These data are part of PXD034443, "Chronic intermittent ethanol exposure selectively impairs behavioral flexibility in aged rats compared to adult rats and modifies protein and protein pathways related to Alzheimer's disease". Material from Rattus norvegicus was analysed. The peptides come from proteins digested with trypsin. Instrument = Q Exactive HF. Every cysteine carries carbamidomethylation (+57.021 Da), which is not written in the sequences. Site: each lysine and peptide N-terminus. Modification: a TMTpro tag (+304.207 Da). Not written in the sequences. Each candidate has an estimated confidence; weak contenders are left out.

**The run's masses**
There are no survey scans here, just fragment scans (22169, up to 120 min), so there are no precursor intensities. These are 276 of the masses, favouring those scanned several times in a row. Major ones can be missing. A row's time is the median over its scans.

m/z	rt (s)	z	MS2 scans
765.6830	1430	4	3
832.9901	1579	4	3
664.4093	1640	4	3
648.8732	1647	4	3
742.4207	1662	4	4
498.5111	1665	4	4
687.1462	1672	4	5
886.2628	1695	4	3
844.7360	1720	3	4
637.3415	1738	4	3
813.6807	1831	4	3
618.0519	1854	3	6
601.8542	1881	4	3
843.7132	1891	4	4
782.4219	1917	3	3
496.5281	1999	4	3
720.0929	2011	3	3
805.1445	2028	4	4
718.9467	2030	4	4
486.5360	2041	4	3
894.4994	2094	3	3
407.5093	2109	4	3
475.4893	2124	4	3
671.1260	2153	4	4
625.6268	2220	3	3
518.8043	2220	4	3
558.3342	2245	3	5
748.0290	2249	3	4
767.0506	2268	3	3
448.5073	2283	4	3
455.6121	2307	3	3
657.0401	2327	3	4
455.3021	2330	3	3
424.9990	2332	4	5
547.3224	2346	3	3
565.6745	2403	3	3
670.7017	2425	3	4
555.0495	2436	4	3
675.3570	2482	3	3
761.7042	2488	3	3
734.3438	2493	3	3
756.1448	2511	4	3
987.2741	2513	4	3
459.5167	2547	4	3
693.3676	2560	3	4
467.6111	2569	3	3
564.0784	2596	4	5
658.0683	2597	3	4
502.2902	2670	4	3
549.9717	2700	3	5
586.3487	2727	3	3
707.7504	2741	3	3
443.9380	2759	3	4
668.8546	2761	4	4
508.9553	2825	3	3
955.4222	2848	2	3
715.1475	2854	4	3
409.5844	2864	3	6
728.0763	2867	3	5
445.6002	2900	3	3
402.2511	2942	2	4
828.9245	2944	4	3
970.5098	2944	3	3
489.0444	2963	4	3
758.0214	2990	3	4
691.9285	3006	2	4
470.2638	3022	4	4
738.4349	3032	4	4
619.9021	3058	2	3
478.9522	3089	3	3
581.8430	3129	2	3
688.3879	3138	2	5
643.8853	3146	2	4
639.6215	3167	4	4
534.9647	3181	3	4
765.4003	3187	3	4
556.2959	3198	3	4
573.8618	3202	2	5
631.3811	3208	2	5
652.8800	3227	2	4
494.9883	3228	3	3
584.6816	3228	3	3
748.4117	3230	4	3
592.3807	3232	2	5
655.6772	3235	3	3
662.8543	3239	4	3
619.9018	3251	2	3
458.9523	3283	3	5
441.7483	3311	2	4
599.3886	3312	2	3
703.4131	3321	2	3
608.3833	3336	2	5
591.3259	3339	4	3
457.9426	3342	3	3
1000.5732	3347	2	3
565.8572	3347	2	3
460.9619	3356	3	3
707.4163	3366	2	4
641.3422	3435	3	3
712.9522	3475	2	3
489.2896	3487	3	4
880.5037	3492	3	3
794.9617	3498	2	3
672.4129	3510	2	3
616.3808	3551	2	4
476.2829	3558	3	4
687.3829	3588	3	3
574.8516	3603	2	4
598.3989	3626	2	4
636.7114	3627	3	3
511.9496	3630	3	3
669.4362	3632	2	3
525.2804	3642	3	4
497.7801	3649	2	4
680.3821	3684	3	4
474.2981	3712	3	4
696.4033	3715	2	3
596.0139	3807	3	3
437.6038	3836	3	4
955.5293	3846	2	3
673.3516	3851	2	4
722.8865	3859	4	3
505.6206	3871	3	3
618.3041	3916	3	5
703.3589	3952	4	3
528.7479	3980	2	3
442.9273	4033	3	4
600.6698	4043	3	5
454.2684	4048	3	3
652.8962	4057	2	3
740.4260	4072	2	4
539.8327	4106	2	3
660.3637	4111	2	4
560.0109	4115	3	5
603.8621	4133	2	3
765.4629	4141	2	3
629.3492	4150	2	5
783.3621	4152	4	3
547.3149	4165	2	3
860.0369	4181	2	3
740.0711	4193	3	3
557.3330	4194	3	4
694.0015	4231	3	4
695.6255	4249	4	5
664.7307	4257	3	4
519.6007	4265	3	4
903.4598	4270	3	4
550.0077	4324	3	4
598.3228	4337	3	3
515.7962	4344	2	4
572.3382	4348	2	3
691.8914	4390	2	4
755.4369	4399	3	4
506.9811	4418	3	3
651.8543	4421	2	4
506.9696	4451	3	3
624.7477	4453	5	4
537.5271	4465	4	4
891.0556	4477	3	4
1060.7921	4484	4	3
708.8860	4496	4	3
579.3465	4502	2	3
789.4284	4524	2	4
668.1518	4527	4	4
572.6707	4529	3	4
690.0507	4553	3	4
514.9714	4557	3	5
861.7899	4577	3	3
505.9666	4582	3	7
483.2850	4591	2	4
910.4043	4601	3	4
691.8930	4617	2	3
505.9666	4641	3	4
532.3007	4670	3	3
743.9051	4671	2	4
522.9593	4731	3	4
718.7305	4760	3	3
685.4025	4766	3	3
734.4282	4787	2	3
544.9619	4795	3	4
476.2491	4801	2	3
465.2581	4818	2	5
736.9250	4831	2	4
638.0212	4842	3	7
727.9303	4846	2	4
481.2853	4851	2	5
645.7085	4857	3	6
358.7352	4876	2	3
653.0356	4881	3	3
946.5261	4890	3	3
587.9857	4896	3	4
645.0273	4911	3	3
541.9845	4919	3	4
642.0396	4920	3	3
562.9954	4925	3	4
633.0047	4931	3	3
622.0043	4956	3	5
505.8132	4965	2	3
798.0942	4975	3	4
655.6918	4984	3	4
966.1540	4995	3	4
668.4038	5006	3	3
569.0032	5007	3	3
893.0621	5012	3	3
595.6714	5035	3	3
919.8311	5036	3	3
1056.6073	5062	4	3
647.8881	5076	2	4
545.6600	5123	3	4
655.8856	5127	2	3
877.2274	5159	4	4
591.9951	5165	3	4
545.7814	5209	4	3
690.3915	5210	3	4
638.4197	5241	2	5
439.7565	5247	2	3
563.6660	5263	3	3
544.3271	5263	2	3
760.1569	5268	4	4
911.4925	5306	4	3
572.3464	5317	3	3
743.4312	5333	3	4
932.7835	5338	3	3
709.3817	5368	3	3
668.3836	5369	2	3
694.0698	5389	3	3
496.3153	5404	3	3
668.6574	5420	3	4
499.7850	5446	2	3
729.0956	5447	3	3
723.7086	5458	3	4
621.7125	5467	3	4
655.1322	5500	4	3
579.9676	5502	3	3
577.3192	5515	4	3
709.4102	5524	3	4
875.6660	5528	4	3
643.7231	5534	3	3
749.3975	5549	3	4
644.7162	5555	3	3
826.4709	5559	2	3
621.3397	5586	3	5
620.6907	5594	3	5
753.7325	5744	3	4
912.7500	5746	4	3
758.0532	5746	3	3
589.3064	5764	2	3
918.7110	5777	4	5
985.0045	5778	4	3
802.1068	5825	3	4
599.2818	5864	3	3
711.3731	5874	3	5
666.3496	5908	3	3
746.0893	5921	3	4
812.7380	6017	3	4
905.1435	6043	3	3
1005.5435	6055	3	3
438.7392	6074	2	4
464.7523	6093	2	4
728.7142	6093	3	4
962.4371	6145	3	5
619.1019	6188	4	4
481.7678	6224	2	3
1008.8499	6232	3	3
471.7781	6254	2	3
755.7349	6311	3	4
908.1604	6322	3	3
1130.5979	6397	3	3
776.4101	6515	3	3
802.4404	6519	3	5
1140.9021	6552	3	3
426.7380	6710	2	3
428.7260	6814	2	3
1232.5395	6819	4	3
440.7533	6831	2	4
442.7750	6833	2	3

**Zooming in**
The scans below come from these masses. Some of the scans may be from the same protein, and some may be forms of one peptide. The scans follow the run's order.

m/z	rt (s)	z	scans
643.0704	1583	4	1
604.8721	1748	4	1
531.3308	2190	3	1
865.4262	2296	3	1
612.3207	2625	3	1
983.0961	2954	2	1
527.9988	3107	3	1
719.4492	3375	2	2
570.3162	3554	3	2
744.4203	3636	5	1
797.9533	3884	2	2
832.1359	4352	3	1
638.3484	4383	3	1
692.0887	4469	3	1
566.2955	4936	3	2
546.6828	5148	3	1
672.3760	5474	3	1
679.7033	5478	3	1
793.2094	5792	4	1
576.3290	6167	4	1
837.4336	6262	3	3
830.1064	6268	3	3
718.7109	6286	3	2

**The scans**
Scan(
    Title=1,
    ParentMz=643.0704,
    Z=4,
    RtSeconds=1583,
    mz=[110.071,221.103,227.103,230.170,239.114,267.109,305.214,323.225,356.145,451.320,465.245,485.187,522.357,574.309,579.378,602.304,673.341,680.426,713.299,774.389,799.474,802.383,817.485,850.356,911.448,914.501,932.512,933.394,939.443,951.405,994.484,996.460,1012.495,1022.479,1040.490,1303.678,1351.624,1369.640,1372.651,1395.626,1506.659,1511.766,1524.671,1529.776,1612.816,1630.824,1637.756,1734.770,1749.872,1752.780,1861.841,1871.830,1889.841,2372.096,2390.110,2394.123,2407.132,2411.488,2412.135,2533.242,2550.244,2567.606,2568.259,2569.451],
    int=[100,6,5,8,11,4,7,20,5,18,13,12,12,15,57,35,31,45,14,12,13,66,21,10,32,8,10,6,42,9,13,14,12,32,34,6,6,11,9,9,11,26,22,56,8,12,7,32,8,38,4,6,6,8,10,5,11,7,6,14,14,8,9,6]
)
Proposed peptide: CHAEHTPEEEIDHTGAK
Reliability: high, 99%
Protein: Heat shock 70 kDa protein 4L (Hspa4l, F7F2F3)
Matched peaks:
110.071  H immonium
802.383  b4
579.378  y3
1529.776  y11
680.426  y4
939.443  b5
1752.780  b12
602.304  b2
1040.490  b6
1022.479  b6-H2O
1734.770  b12-H2O
911.448  a5
673.341  b3
1511.766  y11-H2O
1524.671  b10
817.485  y5
451.320  y1
574.309  a2
713.299  int. PEEEID
799.474  y5-H2O
465.245  b1
1012.495  a6
522.357  y2
774.389  a4
485.187  int. PEEE
1630.824  y12
239.114  int. HT
1506.659  b10-H2O
932.512  y6
1395.626  b9
1749.872  y13-H2O
914.501  y6-H2O
1612.816  y12-H2O
1637.756  b11
305.214  intact tag
221.103  int. HT-H2O
1871.830  b13-H2O
1303.678  y9
1889.841  b13
227.103  int. PE
356.145  int. PEE
267.109  int. EH
1861.841  a13

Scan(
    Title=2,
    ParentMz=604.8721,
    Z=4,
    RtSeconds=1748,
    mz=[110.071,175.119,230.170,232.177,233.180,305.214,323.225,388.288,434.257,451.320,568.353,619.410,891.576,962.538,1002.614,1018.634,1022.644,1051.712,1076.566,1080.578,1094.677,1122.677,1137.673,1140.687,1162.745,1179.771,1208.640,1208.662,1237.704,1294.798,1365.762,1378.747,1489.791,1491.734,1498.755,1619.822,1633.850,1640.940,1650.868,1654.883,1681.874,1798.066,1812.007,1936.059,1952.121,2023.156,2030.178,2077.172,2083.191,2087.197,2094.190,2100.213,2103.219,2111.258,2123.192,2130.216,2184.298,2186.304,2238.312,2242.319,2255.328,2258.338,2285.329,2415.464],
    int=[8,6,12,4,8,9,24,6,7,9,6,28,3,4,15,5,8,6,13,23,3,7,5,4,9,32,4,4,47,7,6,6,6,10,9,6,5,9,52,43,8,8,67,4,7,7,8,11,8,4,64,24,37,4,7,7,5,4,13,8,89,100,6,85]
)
Proposed peptide: EQQKN(deam)QKPAK
Reliability: high, 99%
Protein: Voltage-dependent P/Q-type calcium channel subunit alpha-1A (Cacna1a, P54282)
Matched peaks:
1237.704  b5
1179.771  y5
619.410  y3
451.320  y1
305.214  intact tag
1162.745  y5-NH3
1798.066  b7
434.257  b1
1122.677  b4
1294.798  y6
1365.762  b6
1051.712  y4
1094.677  a4

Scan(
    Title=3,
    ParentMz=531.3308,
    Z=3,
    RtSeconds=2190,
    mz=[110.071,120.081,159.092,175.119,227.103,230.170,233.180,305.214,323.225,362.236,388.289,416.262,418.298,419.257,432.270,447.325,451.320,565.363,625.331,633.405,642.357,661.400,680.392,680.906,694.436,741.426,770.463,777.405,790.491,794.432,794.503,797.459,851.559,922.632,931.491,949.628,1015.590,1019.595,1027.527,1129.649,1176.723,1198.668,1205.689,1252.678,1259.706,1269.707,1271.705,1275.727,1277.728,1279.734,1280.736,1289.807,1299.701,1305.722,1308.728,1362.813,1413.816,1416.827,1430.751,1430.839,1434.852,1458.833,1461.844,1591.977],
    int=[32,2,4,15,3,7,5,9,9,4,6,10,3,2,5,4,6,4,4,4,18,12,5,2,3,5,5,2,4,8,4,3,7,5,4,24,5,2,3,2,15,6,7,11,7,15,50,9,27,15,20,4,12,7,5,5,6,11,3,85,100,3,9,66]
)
Proposed peptide: NKVPELQR
Reliability: fairly high, 90%
Protein: Cytochrome c oxidase subunit 7A2-like, mitochondrial (Cox7a2l_predicted, A6H9M3)
Matched peaks:
1591.977  precursor
642.357  y5
1176.723  b5
175.119  y1
416.262  y3
305.214  intact tag
851.559  b2
922.632  a3
741.426  y6
1289.807  b6
625.331  y5-NH3
419.257  b1
Looks chimeric with: GIWHNDNK, charge 3, m/z 531.30; its peaks: y1 451.320, y2 565.363, b3 661.400, y3 680.392, y4 794.432, y5 931.491, b6 1027.527

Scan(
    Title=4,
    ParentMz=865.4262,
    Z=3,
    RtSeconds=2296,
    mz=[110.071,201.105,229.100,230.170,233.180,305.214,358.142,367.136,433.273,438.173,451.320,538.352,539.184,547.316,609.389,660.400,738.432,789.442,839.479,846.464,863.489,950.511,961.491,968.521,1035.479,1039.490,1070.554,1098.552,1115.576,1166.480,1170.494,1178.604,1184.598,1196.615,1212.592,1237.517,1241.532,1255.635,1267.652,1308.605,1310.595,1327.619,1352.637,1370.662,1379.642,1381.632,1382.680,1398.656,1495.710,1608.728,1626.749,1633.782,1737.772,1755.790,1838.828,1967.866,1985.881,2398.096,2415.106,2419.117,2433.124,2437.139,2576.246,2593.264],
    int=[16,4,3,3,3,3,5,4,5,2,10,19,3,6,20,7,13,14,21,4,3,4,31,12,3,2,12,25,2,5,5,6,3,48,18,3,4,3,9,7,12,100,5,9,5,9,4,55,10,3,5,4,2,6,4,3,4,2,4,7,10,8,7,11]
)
Proposed peptide: QNLEGDHNDAPMETEASK
Reliability: high, 99%
Protein: Heat shock 70 kDa protein 4L (Hspa4l, F7F2F3)
Matched peaks:
1327.619  b9
1398.656  b10
1196.615  y8
961.491  b6
1098.552  b7
839.479  y5
609.389  y3
538.352  y2
1212.592  b8
110.071  H immonium
789.442  b4
738.432  y4
968.521  y6
1310.595  b9-NH3
1070.554  a7
1495.710  b11
451.320  y1
1370.662  a10
1267.652  y9
1381.632  b10-NH3
660.400  b3
1755.790  b13
1178.604  y8-H2O
547.316  b2
358.142  int. PME
1626.749  b12
433.273  b1
1382.680  y10
846.464  b5
1985.881  b15
1633.782  y12
950.511  y6-H2O
201.105  int. PM-CO
367.136  int. DHN
1838.828  b14-H2O
1184.598  a8
229.100  int. PM
305.214  intact tag
1608.728  b12-H2O
1967.866  b15-H2O
1737.772  b13-H2O
438.173  int. HNDA

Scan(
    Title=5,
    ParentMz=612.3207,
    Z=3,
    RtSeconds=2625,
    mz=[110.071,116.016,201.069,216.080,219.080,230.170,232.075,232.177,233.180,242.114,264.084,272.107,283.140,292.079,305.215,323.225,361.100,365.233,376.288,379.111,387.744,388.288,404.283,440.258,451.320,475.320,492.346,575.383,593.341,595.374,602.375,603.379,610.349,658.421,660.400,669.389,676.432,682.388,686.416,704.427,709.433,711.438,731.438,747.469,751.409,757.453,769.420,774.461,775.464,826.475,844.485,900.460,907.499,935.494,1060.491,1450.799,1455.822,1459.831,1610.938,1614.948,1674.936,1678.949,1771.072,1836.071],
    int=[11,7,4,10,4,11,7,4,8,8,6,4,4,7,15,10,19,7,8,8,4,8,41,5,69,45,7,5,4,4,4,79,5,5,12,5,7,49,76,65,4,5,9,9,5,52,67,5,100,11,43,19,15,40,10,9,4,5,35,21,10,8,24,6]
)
Proposed peptide: VAQTACMSACK
Reliability: high, 99%
Protein: Exocyst complex component (Exoc6b, A0ABK0M2U2)
Matched peaks:
775.464  b5
603.379  b3
686.416  b4-H2O
451.320  y1
769.420  y4
704.427  b4
757.453  b5-H2O
682.388  y3
475.320  b2
404.283  b1
935.494  b6
900.460  y5
361.100  int. CMS-H2O
305.215  intact tag
907.499  a6
1060.491  y6
747.469  a5
379.111  int. CMS
376.288  a1
676.432  a4
292.079  int. CM
232.075  int. AC
264.084  int. CM-CO
575.383  a3
751.409  y4-H2O
201.069  int. MS-H2O
593.341  y2-H2O
219.080  int. MS

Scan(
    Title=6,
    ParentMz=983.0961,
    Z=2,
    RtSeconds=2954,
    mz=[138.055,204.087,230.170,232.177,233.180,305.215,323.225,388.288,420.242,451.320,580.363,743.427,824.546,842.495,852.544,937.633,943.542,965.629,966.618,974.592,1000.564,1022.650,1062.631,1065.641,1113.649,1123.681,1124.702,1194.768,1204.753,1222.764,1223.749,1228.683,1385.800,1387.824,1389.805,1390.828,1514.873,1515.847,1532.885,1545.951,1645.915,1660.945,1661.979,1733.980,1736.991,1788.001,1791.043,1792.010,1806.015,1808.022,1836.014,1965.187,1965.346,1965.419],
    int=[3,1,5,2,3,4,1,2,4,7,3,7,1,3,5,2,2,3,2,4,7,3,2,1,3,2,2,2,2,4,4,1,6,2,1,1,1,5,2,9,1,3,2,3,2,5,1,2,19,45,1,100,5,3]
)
Proposed peptide: DKLGTVYEK
Reliability: high, 99%
Protein: Heat shock 70 kDa protein 4L (Hspa4l, F7F2F3)
Matched peaks:
1965.187  precursor
1545.951  y8
743.427  y3
1000.564  y6
451.320  y1
852.544  b2
305.215  intact tag
420.242  b1
1222.764  b6
965.629  b3
1113.649  y7
580.363  y2
1022.650  b4
842.495  y4
937.633  a3
943.542  y5
1194.768  a6
1204.753  b6-H2O
1514.873  b8
824.546  a2

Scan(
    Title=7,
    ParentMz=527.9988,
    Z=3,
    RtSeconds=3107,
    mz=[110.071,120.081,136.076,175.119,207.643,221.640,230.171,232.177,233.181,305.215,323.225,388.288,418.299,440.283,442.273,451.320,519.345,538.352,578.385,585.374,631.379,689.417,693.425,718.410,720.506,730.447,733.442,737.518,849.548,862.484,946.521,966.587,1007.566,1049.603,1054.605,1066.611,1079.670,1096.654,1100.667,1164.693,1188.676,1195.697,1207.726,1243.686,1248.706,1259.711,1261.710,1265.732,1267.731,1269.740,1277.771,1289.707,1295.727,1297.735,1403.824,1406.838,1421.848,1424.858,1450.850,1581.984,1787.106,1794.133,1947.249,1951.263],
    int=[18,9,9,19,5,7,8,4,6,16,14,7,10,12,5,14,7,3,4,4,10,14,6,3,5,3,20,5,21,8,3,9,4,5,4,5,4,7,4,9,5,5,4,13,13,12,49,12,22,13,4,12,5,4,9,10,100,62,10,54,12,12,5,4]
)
Proposed peptide: LTVDELKR
Reliability: fairly high, 90%
Protein: Calcium-binding protein 7 (Cabp7, Q66H96)
Matched peaks:
1581.984  precursor
849.548  y4
733.442  b4
175.119  y1
305.215  intact tag
418.299  b1
1164.693  y7
862.484  b5
519.345  b2
720.506  y3

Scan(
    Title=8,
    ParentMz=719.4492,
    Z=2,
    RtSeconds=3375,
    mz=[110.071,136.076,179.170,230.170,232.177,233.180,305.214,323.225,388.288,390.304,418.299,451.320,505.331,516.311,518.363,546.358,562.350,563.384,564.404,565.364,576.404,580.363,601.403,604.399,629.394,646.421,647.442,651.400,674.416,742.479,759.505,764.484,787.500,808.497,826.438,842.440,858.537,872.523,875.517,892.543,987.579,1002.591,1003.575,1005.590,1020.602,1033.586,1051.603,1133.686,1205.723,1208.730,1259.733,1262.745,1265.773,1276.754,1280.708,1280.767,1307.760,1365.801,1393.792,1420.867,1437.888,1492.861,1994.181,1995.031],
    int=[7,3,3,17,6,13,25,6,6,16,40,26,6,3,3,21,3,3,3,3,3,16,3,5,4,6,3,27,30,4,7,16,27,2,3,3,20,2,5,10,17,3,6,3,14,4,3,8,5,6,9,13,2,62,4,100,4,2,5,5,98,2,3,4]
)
Proposed peptide: LQQLAEK
Reliability: high, 99%
Protein: AMP deaminase 2 (Ampd2, Q02356)
Matched peaks:
1437.888  precursor
418.299  b1
674.416  b3
651.400  y3
787.500  b4
451.320  y1
305.214  intact tag
546.358  b2
858.537  b5
987.579  b6
764.484  y4
580.363  y2
390.304  a1
1020.602  y6
892.543  y5
759.505  a4
646.421  a3
1003.575  y6-NH3
875.517  y5-NH3
518.363  a2
1002.591  y6-H2O
562.350  y2-H2O

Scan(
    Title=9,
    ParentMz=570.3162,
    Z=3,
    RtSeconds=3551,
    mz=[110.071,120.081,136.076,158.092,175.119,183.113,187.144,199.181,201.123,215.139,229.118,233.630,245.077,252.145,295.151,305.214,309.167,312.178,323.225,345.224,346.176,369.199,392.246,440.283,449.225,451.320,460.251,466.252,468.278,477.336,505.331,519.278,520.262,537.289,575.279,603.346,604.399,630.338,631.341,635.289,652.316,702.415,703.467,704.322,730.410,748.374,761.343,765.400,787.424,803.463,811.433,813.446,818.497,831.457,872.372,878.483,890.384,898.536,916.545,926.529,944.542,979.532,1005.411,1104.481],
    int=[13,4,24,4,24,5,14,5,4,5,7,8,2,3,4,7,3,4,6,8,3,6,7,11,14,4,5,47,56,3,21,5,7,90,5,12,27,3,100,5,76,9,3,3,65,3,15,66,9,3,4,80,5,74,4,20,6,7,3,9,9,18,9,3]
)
Proposed peptide: YYVTIIDAPGHR
Reliability: high, 99%
Protein: Elongation factor 1-alpha 1 (Eef1a1, P62630)
Matched peaks:
631.341  b2
537.289  y5
813.446  b4-H2O
652.316  y6
831.457  b4
765.400  y7
730.410  b3
468.278  b1
466.252  y4
175.119  y1
136.076  Y immonium
878.483  y8
979.532  y9
187.144  int. TI-CO
449.225  y4-NH3
110.071  H immonium
603.346  a2
440.283  a1
944.542  b5
702.415  a3
926.529  b5-H2O
233.630  y4²⁺
305.214  intact tag
520.262  y5-NH3
229.118  int. ID
369.199  y3
635.289  y6-NH3
215.139  int. TI
183.113  int. VT-H2O
295.151  y2-NH3
201.123  int. VT
312.178  y2
158.092  y1-NH3
916.545  a5
748.374  y7-NH3
803.463  a4

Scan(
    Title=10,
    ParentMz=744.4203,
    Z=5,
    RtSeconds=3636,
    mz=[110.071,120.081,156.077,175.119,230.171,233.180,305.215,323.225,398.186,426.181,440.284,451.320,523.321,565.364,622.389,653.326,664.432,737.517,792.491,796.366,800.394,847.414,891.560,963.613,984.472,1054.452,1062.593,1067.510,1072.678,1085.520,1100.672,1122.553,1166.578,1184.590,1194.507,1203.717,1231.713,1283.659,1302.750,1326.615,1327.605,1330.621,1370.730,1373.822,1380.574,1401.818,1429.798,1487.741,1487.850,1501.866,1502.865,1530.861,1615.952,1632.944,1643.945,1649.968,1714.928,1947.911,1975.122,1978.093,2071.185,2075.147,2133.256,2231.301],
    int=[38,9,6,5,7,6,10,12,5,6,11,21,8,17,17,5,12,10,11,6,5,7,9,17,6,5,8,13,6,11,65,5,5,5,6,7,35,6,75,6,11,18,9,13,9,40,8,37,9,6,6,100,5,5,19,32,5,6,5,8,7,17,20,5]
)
Proposed peptide: KPEHMAVEIPPACPPLNHTVVQVNK
Reliability: high, 99%
Protein: Voltage-dependent P/Q-type calcium channel subunit alpha-1A (Cacna1a, P54282)
Matched peaks:
1530.861  b8
1302.750  b6
1100.672  b4
1401.818  b7
110.071  H immonium
1231.713  b5
1649.968  y12
451.320  y1
1643.945  b9
963.613  b3
2075.147  y16
565.364  y2
1373.822  a7
664.432  y3
792.491  y4
737.517  b1
305.215  intact tag
891.560  y5
1978.093  y15
1203.717  a5
426.181  int. PPAC
1502.865  a8
1072.678  a4
1632.944  y12-NH3
1615.952  a9

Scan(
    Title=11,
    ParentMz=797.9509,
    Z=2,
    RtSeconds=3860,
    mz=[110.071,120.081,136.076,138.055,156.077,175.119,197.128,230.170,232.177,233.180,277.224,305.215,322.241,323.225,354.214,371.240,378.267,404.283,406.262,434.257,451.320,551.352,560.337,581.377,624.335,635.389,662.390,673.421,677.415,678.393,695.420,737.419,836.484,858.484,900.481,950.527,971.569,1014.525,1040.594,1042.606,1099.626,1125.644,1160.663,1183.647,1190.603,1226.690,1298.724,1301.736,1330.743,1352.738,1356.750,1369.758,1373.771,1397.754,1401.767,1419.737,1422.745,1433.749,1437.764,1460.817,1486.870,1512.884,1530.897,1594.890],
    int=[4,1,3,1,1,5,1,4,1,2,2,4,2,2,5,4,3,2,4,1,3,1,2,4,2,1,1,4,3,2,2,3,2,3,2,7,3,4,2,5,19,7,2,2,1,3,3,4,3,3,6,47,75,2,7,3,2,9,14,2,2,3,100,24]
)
Proposed peptide: TM(ox)ALYNPIPVR
Reliability: fairly high, 90%
Protein: Voltage-dependent P/Q-type calcium channel subunit alpha-1A (Cacna1a, P54282)
Matched peaks:
1594.890  precursor
1125.644  y10-CH4SO
950.527  b6-CH4SO
1042.606  y9
175.119  y1
354.214  y3-NH3
1014.525  b6
581.377  y5
371.240  y3
673.421  b4-CH4SO
305.215  intact tag
406.262  b1
858.484  y7
737.419  b4
378.267  a1
971.569  y8
136.076  Y immonium
836.484  b5-CH4SO
678.393  y6-NH3
1160.663  b8-CH4SO
624.335  b3
695.420  y6
900.481  b5
560.337  b3-CH4SO

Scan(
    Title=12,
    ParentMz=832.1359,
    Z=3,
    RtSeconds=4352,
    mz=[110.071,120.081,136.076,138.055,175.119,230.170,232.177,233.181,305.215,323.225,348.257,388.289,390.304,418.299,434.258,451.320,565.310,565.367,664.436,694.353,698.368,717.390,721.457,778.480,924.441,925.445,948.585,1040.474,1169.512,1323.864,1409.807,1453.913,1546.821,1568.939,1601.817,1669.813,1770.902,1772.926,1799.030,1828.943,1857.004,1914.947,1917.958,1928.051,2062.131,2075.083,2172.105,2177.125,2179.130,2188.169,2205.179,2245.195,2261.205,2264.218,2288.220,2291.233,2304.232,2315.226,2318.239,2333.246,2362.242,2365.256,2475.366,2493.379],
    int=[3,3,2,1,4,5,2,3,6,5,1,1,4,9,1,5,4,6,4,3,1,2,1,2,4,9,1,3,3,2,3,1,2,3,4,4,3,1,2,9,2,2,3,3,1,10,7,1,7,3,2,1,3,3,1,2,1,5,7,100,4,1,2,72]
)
Proposed peptide: ETYPALRPEANPLTWK
Reliability: fairly high, 90%
Protein: Alpha-aminoadipic semialdehyde synthase, mitochondrial (Aass, A2VCW9)
Matched peaks:
305.215  intact tag
451.320  y1
1546.821  b11
136.076  Y immonium
434.258  b1
698.368  b3
948.585  y5
Looks chimeric with: IFVGGIKEDTEEYNLR, charge 3, m/z 831.13; its peaks: y1 175.119, y4 565.310, b2 565.367, b3 664.436, y5 694.353, b4 721.457, b5 778.480, y7 924.441, b7 1323.864

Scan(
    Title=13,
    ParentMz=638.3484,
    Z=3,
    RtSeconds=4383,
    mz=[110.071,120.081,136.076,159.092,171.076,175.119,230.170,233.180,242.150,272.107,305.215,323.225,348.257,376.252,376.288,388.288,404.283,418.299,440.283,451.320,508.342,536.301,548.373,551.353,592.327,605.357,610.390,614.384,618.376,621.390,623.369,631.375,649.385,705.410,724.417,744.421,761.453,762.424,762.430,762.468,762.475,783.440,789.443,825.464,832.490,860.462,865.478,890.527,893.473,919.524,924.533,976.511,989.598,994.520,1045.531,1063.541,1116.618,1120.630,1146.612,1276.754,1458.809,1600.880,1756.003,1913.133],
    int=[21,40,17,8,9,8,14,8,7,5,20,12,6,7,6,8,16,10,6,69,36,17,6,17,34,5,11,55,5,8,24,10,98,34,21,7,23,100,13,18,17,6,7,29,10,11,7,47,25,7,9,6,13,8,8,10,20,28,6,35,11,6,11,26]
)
Proposed peptide: ASELGMTSAFYK
Reliability: high, 99%
Protein: Glutamate receptor ionotropic, kainate 5 (Grik5, Q63273)
Matched peaks:
451.320  y1
614.384  y2
120.081  F immonium
705.410  b4
592.327  b3
893.473  b6
761.453  y3
305.215  intact tag
136.076  Y immonium
762.430  b5
1063.541  b8-H2O
832.490  y4
994.520  b7
919.524  y5
744.421  b5-H2O
376.252  b1
865.478  a6
348.257  a1
976.511  b7-H2O

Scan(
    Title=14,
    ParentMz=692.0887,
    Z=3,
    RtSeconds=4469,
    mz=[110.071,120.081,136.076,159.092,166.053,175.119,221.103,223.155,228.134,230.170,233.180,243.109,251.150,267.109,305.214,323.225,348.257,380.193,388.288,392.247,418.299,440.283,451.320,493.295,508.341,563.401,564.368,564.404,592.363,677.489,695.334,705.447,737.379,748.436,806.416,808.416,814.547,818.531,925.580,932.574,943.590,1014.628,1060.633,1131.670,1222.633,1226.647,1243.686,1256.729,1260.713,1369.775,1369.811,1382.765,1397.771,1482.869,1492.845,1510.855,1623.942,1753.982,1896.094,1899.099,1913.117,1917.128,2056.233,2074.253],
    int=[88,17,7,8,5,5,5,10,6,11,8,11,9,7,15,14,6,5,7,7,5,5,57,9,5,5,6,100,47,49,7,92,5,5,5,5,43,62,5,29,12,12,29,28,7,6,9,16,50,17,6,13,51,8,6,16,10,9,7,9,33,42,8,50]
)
Proposed peptide: STVLINQAEHILK
Reliability: high, 99%
Protein: RING-type E3 ubiquitin transferase (Mid2, A0A0G2JWJ3)
Matched peaks:
564.404  y2
705.447  b4
110.071  H immonium
818.531  b5
451.320  y1
1397.771  b10
2074.253  precursor
1260.713  b9
677.489  y3
592.363  b3
814.547  y4
1060.633  b7
932.574  b6
1131.670  b8
1369.775  a10
1510.855  b11
1256.729  y8
305.214  intact tag
1014.628  y6
943.590  y5
243.109  int. NQ
1623.942  b12
223.155  int. HI-CO
1243.686  b9-NH3
493.295  b2
251.150  int. HI
1482.869  a11
392.247  b1
267.109  int. EH
564.368  a3
1369.811  y9
1492.845  b11-H2O
228.134  int. IN
925.580  y5-H2O
380.193  int. EHI

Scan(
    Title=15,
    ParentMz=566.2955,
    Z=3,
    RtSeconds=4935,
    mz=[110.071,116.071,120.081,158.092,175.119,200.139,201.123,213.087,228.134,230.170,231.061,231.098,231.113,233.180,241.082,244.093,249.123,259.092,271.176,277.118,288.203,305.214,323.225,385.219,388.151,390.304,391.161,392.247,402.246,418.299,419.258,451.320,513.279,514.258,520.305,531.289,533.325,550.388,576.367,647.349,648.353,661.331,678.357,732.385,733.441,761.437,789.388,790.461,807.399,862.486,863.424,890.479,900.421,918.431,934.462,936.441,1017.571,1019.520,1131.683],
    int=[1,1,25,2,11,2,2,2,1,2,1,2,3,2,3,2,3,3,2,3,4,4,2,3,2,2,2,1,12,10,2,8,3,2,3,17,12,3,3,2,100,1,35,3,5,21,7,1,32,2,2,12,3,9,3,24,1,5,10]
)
Proposed peptide: LDDIEEFENIR
Reliability: high, 99%
Protein: Anaphase-promoting complex subunit CDC26 (Cdc26, Q6YDN7)
Matched peaks:
648.353  b3
678.357  y5
807.399  y6
120.081  F immonium
936.441  y7
761.437  b4
531.289  y4
402.246  y3
533.325  b2
890.479  b5
175.119  y1
418.299  b1
918.431  y7-H2O
789.388  y6-H2O
733.441  a4
1019.520  b6
288.203  y2
305.214  intact tag
277.118  int. EF
385.219  y3-NH3
249.123  int. EF-CO
513.279  y4-H2O
259.092  int. EE
241.082  int. EE-H2O
391.161  int. FEN
200.139  int. NI-CO
244.093  int. EN
271.176  y2-NH3
390.304  a1
231.098  int. EE-CO
158.092  y1-NH3
862.486  a5
514.258  y4-NH3
228.134  int. NI
661.331  y5-NH3
231.061  int. DD

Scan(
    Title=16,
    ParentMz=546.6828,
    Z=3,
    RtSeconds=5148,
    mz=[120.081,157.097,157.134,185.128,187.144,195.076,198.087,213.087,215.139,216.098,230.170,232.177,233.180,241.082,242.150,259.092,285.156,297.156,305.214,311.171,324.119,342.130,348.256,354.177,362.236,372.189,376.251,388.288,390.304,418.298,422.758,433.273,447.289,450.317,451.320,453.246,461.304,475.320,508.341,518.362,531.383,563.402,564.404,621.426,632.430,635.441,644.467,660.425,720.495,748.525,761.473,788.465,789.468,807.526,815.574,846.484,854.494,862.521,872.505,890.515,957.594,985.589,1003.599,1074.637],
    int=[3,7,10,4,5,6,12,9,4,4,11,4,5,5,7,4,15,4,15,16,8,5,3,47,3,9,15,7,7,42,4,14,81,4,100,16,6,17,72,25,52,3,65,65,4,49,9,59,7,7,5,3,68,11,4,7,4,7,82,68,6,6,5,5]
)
Proposed peptide: IIEETLALK
Reliability: high, 99%
Protein: Actin-related protein 2/3 complex subunit 2 (Arpc2, P85970)
Matched peaks:
451.320  y1
872.505  b5-H2O
789.468  b4
890.515  b5
564.404  y2
660.425  b3
531.383  b2
635.441  y3
418.298  b1
305.214  intact tag
157.134  int. LA-CO
390.304  a1
862.521  a5
748.525  y4
985.589  b6-H2O
187.144  int. TL-CO
1003.599  b6
1074.637  b7
761.473  a4
241.082  int. EE-H2O
259.092  int. EE
185.128  int. LA
215.139  int. TL
632.430  a3

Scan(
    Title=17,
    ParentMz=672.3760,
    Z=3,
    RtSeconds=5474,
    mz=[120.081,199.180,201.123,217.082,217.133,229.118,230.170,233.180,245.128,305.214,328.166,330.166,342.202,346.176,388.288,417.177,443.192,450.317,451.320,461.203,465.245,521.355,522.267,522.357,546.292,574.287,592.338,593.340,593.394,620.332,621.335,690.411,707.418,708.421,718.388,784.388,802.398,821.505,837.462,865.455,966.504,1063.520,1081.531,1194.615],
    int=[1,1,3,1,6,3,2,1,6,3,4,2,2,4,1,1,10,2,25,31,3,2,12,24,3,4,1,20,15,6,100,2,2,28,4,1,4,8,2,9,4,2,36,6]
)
Proposed peptide: CGVPFTDLLDAAK
Reliability: high, 99%
Protein: AMP deaminase 2 (Ampd2, Q02356)
Matched peaks:
621.335  b3
1081.531  b7
461.203  int. PFTD
708.421  y4
451.320  y1
522.357  y2
593.340  a3
593.394  y3
522.267  b2
865.455  b5
821.505  y5
245.128  int. PF
217.133  int. PF-CO
1194.615  b8
328.166  int. PFT-H2O
346.176  int. PFT
718.388  b4
966.504  b6
574.287  int. PFTDL
465.245  b1
229.118  int. DL
305.214  intact tag
201.123  int. DL-CO
342.202  int. DLL
837.462  a5
690.411  y4-H2O
1063.520  b7-H2O
330.166  int. TDL
217.082  int. TD
120.081  F immonium

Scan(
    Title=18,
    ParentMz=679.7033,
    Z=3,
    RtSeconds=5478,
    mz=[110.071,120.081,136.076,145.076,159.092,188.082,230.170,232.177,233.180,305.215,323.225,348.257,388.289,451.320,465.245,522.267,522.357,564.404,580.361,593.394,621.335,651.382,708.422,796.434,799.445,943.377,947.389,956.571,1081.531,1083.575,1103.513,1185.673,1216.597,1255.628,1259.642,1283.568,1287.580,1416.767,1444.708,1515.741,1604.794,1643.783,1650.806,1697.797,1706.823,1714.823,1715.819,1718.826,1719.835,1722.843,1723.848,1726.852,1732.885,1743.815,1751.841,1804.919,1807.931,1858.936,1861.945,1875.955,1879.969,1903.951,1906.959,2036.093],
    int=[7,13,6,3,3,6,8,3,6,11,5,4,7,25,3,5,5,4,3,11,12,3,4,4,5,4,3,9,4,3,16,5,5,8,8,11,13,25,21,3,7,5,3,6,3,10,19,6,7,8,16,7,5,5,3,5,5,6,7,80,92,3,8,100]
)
Against scan 17, the neutral mass is about 21.98 Da heavier. The peaks in common include scan 17's b1, b2, b3, y1, y2, y3 and y4. Shifted by that mass: scan 17's b7 to 1103.513, b8 to 1216.597.
Proposed peptide: CGVPFTDLLDAAK and a sodium ion in place of a proton (+21.982 Da), position not fixed by the fragments
Reliability: fairly high, 90%
Protein: AMP deaminase 2 (Ampd2, Q02356)
Matched peaks:
1416.767  y10
451.320  y1
1444.708  b10
1103.513  b7
120.081  F immonium
621.335  b3
305.215  intact tag
593.394  y3
522.267  b2
522.357  y2
1216.597  b8
708.422  y4
465.245  b1
1515.741  b11

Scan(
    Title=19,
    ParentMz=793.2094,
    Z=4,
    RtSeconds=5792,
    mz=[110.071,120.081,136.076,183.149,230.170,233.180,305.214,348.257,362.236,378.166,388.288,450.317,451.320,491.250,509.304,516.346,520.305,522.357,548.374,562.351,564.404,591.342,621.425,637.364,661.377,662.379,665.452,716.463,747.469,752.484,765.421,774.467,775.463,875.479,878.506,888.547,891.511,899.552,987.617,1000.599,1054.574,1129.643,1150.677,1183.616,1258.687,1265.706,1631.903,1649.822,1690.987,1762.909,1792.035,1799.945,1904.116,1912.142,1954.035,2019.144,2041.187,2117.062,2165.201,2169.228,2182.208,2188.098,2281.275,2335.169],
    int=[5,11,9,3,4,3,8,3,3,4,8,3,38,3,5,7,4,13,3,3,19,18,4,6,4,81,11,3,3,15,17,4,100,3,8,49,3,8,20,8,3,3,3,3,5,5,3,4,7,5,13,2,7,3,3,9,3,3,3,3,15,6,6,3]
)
Proposed peptide: GSAAAIIVYDITKEETFSTLK
Reliability: high, 99%
Protein: RAB22A, member RAS oncogene family (Predicted), isoform CRA_b (Rab22a, A0A9K3Y893)
Matched peaks:
775.463  b6
662.379  b5
888.547  b7
451.320  y1
987.617  b8
564.404  y2
591.342  b4
752.484  y4
1792.035  y10
665.452  y3
120.081  F immonium
136.076  Y immonium
899.552  y5
1000.599  y6
305.214  intact tag
1690.987  y9
1258.687  y8
1265.706  b10
378.166  int. VYD
520.305  b3
2041.187  b14
747.469  a6
1129.643  y7
562.351  int. KE
1912.142  b13
2165.201  y13-H2O
1150.677  b9
491.250  int. IVYD
362.236  b1

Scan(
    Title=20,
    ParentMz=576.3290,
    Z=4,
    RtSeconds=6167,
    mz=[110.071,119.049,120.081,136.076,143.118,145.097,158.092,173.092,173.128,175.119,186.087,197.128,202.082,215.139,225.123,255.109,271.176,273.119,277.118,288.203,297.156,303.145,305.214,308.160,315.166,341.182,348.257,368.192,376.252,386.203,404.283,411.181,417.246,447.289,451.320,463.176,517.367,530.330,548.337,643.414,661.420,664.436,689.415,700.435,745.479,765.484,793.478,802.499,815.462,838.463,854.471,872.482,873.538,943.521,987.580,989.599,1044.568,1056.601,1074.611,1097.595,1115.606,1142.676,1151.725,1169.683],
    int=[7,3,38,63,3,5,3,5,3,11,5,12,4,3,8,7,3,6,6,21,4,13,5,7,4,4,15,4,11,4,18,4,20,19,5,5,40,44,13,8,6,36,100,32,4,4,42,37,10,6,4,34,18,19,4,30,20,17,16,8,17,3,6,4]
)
Proposed peptide: AAELIANSLATAGDGLIELR
Reliability: high, 99%
Protein: Prohibitin 1 (Phb1, P67779)
Matched peaks:
689.415  b4
530.330  y4
802.499  b5
872.482  y8
700.435  y6
288.203  y2
1044.568  y10
417.246  y3
447.289  b2
943.521  y9
873.538  b6
1115.606  y11
1056.601  b8-H2O
1074.611  b8
348.257  a1
548.337  a3
376.252  b1
175.119  y1
815.462  y7
1097.595  y11-H2O
643.414  y5
255.109  int. ANS-H2O
273.119  int. ANS
661.420  a4
145.097  int. AT-CO
305.214  intact tag
173.092  int. AT
186.087  int. AN
854.471  y8-H2O
315.166  int. NSL
202.082  int. NS
297.156  int. NSL-H2O
1169.683  b9-H2O
386.203  int. IANS
987.580  b7
158.092  y1-NH3
271.176  y2-NH3

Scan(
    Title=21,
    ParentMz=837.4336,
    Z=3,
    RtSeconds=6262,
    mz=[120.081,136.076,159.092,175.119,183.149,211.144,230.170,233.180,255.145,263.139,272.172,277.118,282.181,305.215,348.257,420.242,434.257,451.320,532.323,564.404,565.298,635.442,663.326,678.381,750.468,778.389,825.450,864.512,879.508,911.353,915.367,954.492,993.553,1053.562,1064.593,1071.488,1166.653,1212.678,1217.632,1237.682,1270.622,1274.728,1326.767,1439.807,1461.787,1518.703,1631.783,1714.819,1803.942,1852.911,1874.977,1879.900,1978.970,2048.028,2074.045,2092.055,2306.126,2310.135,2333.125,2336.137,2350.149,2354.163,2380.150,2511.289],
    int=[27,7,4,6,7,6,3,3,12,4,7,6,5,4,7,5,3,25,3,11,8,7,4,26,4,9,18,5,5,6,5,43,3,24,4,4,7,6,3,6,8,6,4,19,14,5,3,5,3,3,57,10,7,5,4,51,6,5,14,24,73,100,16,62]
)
Proposed peptide: DTDAAVGDNIGYITFVLFPR, carrying a sodium ion in place of a proton (+21.982 Da) at an undetermined site
Reliability: fairly high, 90%
Protein: Actin-related protein 2/3 complex subunit 2 (Arpc2, P85970)
Matched peaks:
1874.977  y17
2092.055  b17
120.081  F immonium
1439.807  y12
255.145  y2-NH3
1879.900  b15
778.389  b5
272.172  y2
1978.970  b16
136.076  Y immonium
175.119  y1
1212.678  y10
879.508  y7
1714.819  b14-H2O
420.242  b1
1518.703  b12
305.215  intact tag
1071.488  b8
2074.045  b17-H2O
1803.942  y16
532.323  y4
1631.783  b13

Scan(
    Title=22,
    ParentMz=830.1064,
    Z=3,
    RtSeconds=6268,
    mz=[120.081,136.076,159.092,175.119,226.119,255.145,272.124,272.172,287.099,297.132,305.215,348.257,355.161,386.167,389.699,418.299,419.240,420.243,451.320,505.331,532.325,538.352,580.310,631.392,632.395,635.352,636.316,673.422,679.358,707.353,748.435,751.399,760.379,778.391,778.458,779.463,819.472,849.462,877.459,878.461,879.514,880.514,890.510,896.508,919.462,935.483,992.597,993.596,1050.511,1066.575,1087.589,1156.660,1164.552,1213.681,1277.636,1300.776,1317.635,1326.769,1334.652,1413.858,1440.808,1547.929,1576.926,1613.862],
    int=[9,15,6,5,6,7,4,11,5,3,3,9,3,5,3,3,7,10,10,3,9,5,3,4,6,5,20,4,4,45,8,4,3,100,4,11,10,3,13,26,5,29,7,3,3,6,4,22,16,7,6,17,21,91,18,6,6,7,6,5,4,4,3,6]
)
Compared with scan 21, the neutral mass is about 21.98 Da lighter. The peaks in common include that scan's b1, b5, y1, y2, y4 and y7.
Proposed peptide: DTDAAVGDNIGYITFVLFPR
Reliability: high, 99%
Protein: Actin-related protein 2/3 complex subunit 2 (Arpc2, P85970)
Matched peaks:
778.391  b5
707.353  b4
636.316  b3
136.076  Y immonium
877.459  b6
272.172  y2
420.243  b1
120.081  F immonium
532.325  y4
419.240  y3
255.145  y2-NH3
287.099  int. GDN
175.119  y1
879.514  y7
386.167  int. VGDN
272.124  int. VGD
992.597  y8
631.392  y5
679.358  a4
778.458  y6
760.379  b5-H2O
849.462  a6
305.215  intact tag

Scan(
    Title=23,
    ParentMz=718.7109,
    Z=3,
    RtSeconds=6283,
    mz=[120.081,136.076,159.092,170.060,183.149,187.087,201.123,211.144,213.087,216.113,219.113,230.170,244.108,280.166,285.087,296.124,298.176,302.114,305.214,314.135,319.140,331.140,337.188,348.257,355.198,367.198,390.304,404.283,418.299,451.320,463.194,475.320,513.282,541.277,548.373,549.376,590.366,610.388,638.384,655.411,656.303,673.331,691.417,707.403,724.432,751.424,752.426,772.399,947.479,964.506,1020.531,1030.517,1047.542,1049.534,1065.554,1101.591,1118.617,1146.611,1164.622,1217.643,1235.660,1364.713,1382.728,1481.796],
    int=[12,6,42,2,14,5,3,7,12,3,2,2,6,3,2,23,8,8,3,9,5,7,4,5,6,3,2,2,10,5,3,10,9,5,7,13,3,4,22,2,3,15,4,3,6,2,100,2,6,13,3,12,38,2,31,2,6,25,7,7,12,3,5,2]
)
Proposed peptide: IGYNPDTVAFVPISGWN
Reliability: high, 99%
Protein: Elongation factor 1-alpha 1 (Eef1a1, P62630)
Matched peaks:
752.426  b4
159.092  W immonium
1047.542  b7-H2O
1065.554  b7
1146.611  b8-H2O
296.124  int. PDT-H2O
638.384  b3
673.331  y6
183.149  int. PI-CO
964.506  b6
1235.660  b9
120.081  F immonium
213.087  int. PD
475.320  b2
418.299  b1
314.135  int. PDT
298.176  int. PIS
302.114  y2-NH3
1217.643  b9-H2O
331.140  int. SGW
211.144  int. PI
1164.622  b8
136.076  Y immonium
724.432  a4
355.198  int. PISG
244.108  int. GW
947.479  b6-NH3
541.277  int. PISGW
319.140  y2
1382.728  b10
610.388  a3
216.113  int. GW-CO
656.303  y6-NH3
305.214  intact tag
463.194  y4
280.166  int. PIS-H2O
201.123  int. TV
1364.713  b10-H2O
1481.796  b11
390.304  a1
772.399  y7
219.113  int. AF

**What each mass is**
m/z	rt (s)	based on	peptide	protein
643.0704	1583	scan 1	CHAEHTPEEEIDHTGAK	Hspa4l
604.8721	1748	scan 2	EQQKN(deam)QKPAK	Cacna1a
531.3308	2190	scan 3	NKVPELQR	Cytochrome c oxidase subunit 7A2-like, mitochondrial (A6H9M3)
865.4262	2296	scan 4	QNLEGDHNDAPMETEASK	Hspa4l
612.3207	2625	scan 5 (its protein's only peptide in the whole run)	VAQTACMSACK	Exoc6b (rests on one peptide)
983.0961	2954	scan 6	DKLGTVYEK	Hspa4l
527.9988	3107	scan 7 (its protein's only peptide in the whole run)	LTVDELKR	Cabp7 (rests on one peptide)
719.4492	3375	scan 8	LQQLAEK	Ampd2
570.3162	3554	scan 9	YYVTIIDAPGHR	Eef1a1
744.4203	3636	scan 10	KPEHMAVEIPPACPPLNHTVVQVNK	Cacna1a
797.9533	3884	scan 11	TM(ox)ALYNPIPVR	Cacna1a
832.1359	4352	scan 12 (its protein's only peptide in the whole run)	ETYPALRPEANPLTWK	Aass (rests on one peptide)
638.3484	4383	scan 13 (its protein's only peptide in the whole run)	ASELGMTSAFYK	Grik5 (rests on one peptide)
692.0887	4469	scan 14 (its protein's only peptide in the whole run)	STVLINQAEHILK	Mid2 (rests on one peptide)
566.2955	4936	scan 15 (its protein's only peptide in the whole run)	LDDIEEFENIR	Cdc26 (rests on one peptide)
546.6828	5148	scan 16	IIEETLALK	Arpc2
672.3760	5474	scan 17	CGVPFTDLLDAAK	Ampd2
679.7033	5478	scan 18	CGVPFTDLLDAAK plus a sodium ion in place of a proton (+21.982 Da), site not determined	Ampd2
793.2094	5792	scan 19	GSAAAIIVYDITKEETFSTLK	Rab22a
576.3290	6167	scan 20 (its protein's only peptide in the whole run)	AAELIANSLATAGDGLIELR	Phb1 (rests on one peptide)
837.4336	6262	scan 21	DTDAAVGDNIGYITFVLFPR with a sodium ion in place of a proton (+21.982 Da) (unlocalised)	Arpc2
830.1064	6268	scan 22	DTDAAVGDNIGYITFVLFPR	Arpc2
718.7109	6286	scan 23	IGYNPDTVAFVPISGWN	Eef1a1

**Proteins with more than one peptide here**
- Scans 1, 4 and 6: 3 peptides of Heat shock 70 kDa protein 4L (Hspa4l, F7F2F3). These scans cover residues 680-697, 719-735 and 812-820 of its 1017 residues.
- Scans 2, 10 and 11: 3 peptides of Voltage-dependent P/Q-type calcium channel subunit alpha-1A (Cacna1a, P54282). These scans cover residues 60-70, 765-774 and 1115-1139 of its 2212 residues.
- Scans 8, 17 and 18: 2 peptides of AMP deaminase 2 (Ampd2, Q02356). These scans cover residues 176-188 and 216-222 of its 824 residues.
- Scans 9 and 23: 2 peptides of Elongation factor 1-alpha 1 (Eef1a1, P62630). These scans cover residues 85-96 and 181-197 of its 462 residues.
- Scans 16, 21 and 22: 2 peptides of Actin-related protein 2/3 complex subunit 2 (Arpc2, P85970). These scans cover residues 10-18 and 211-230 of its 300 residues.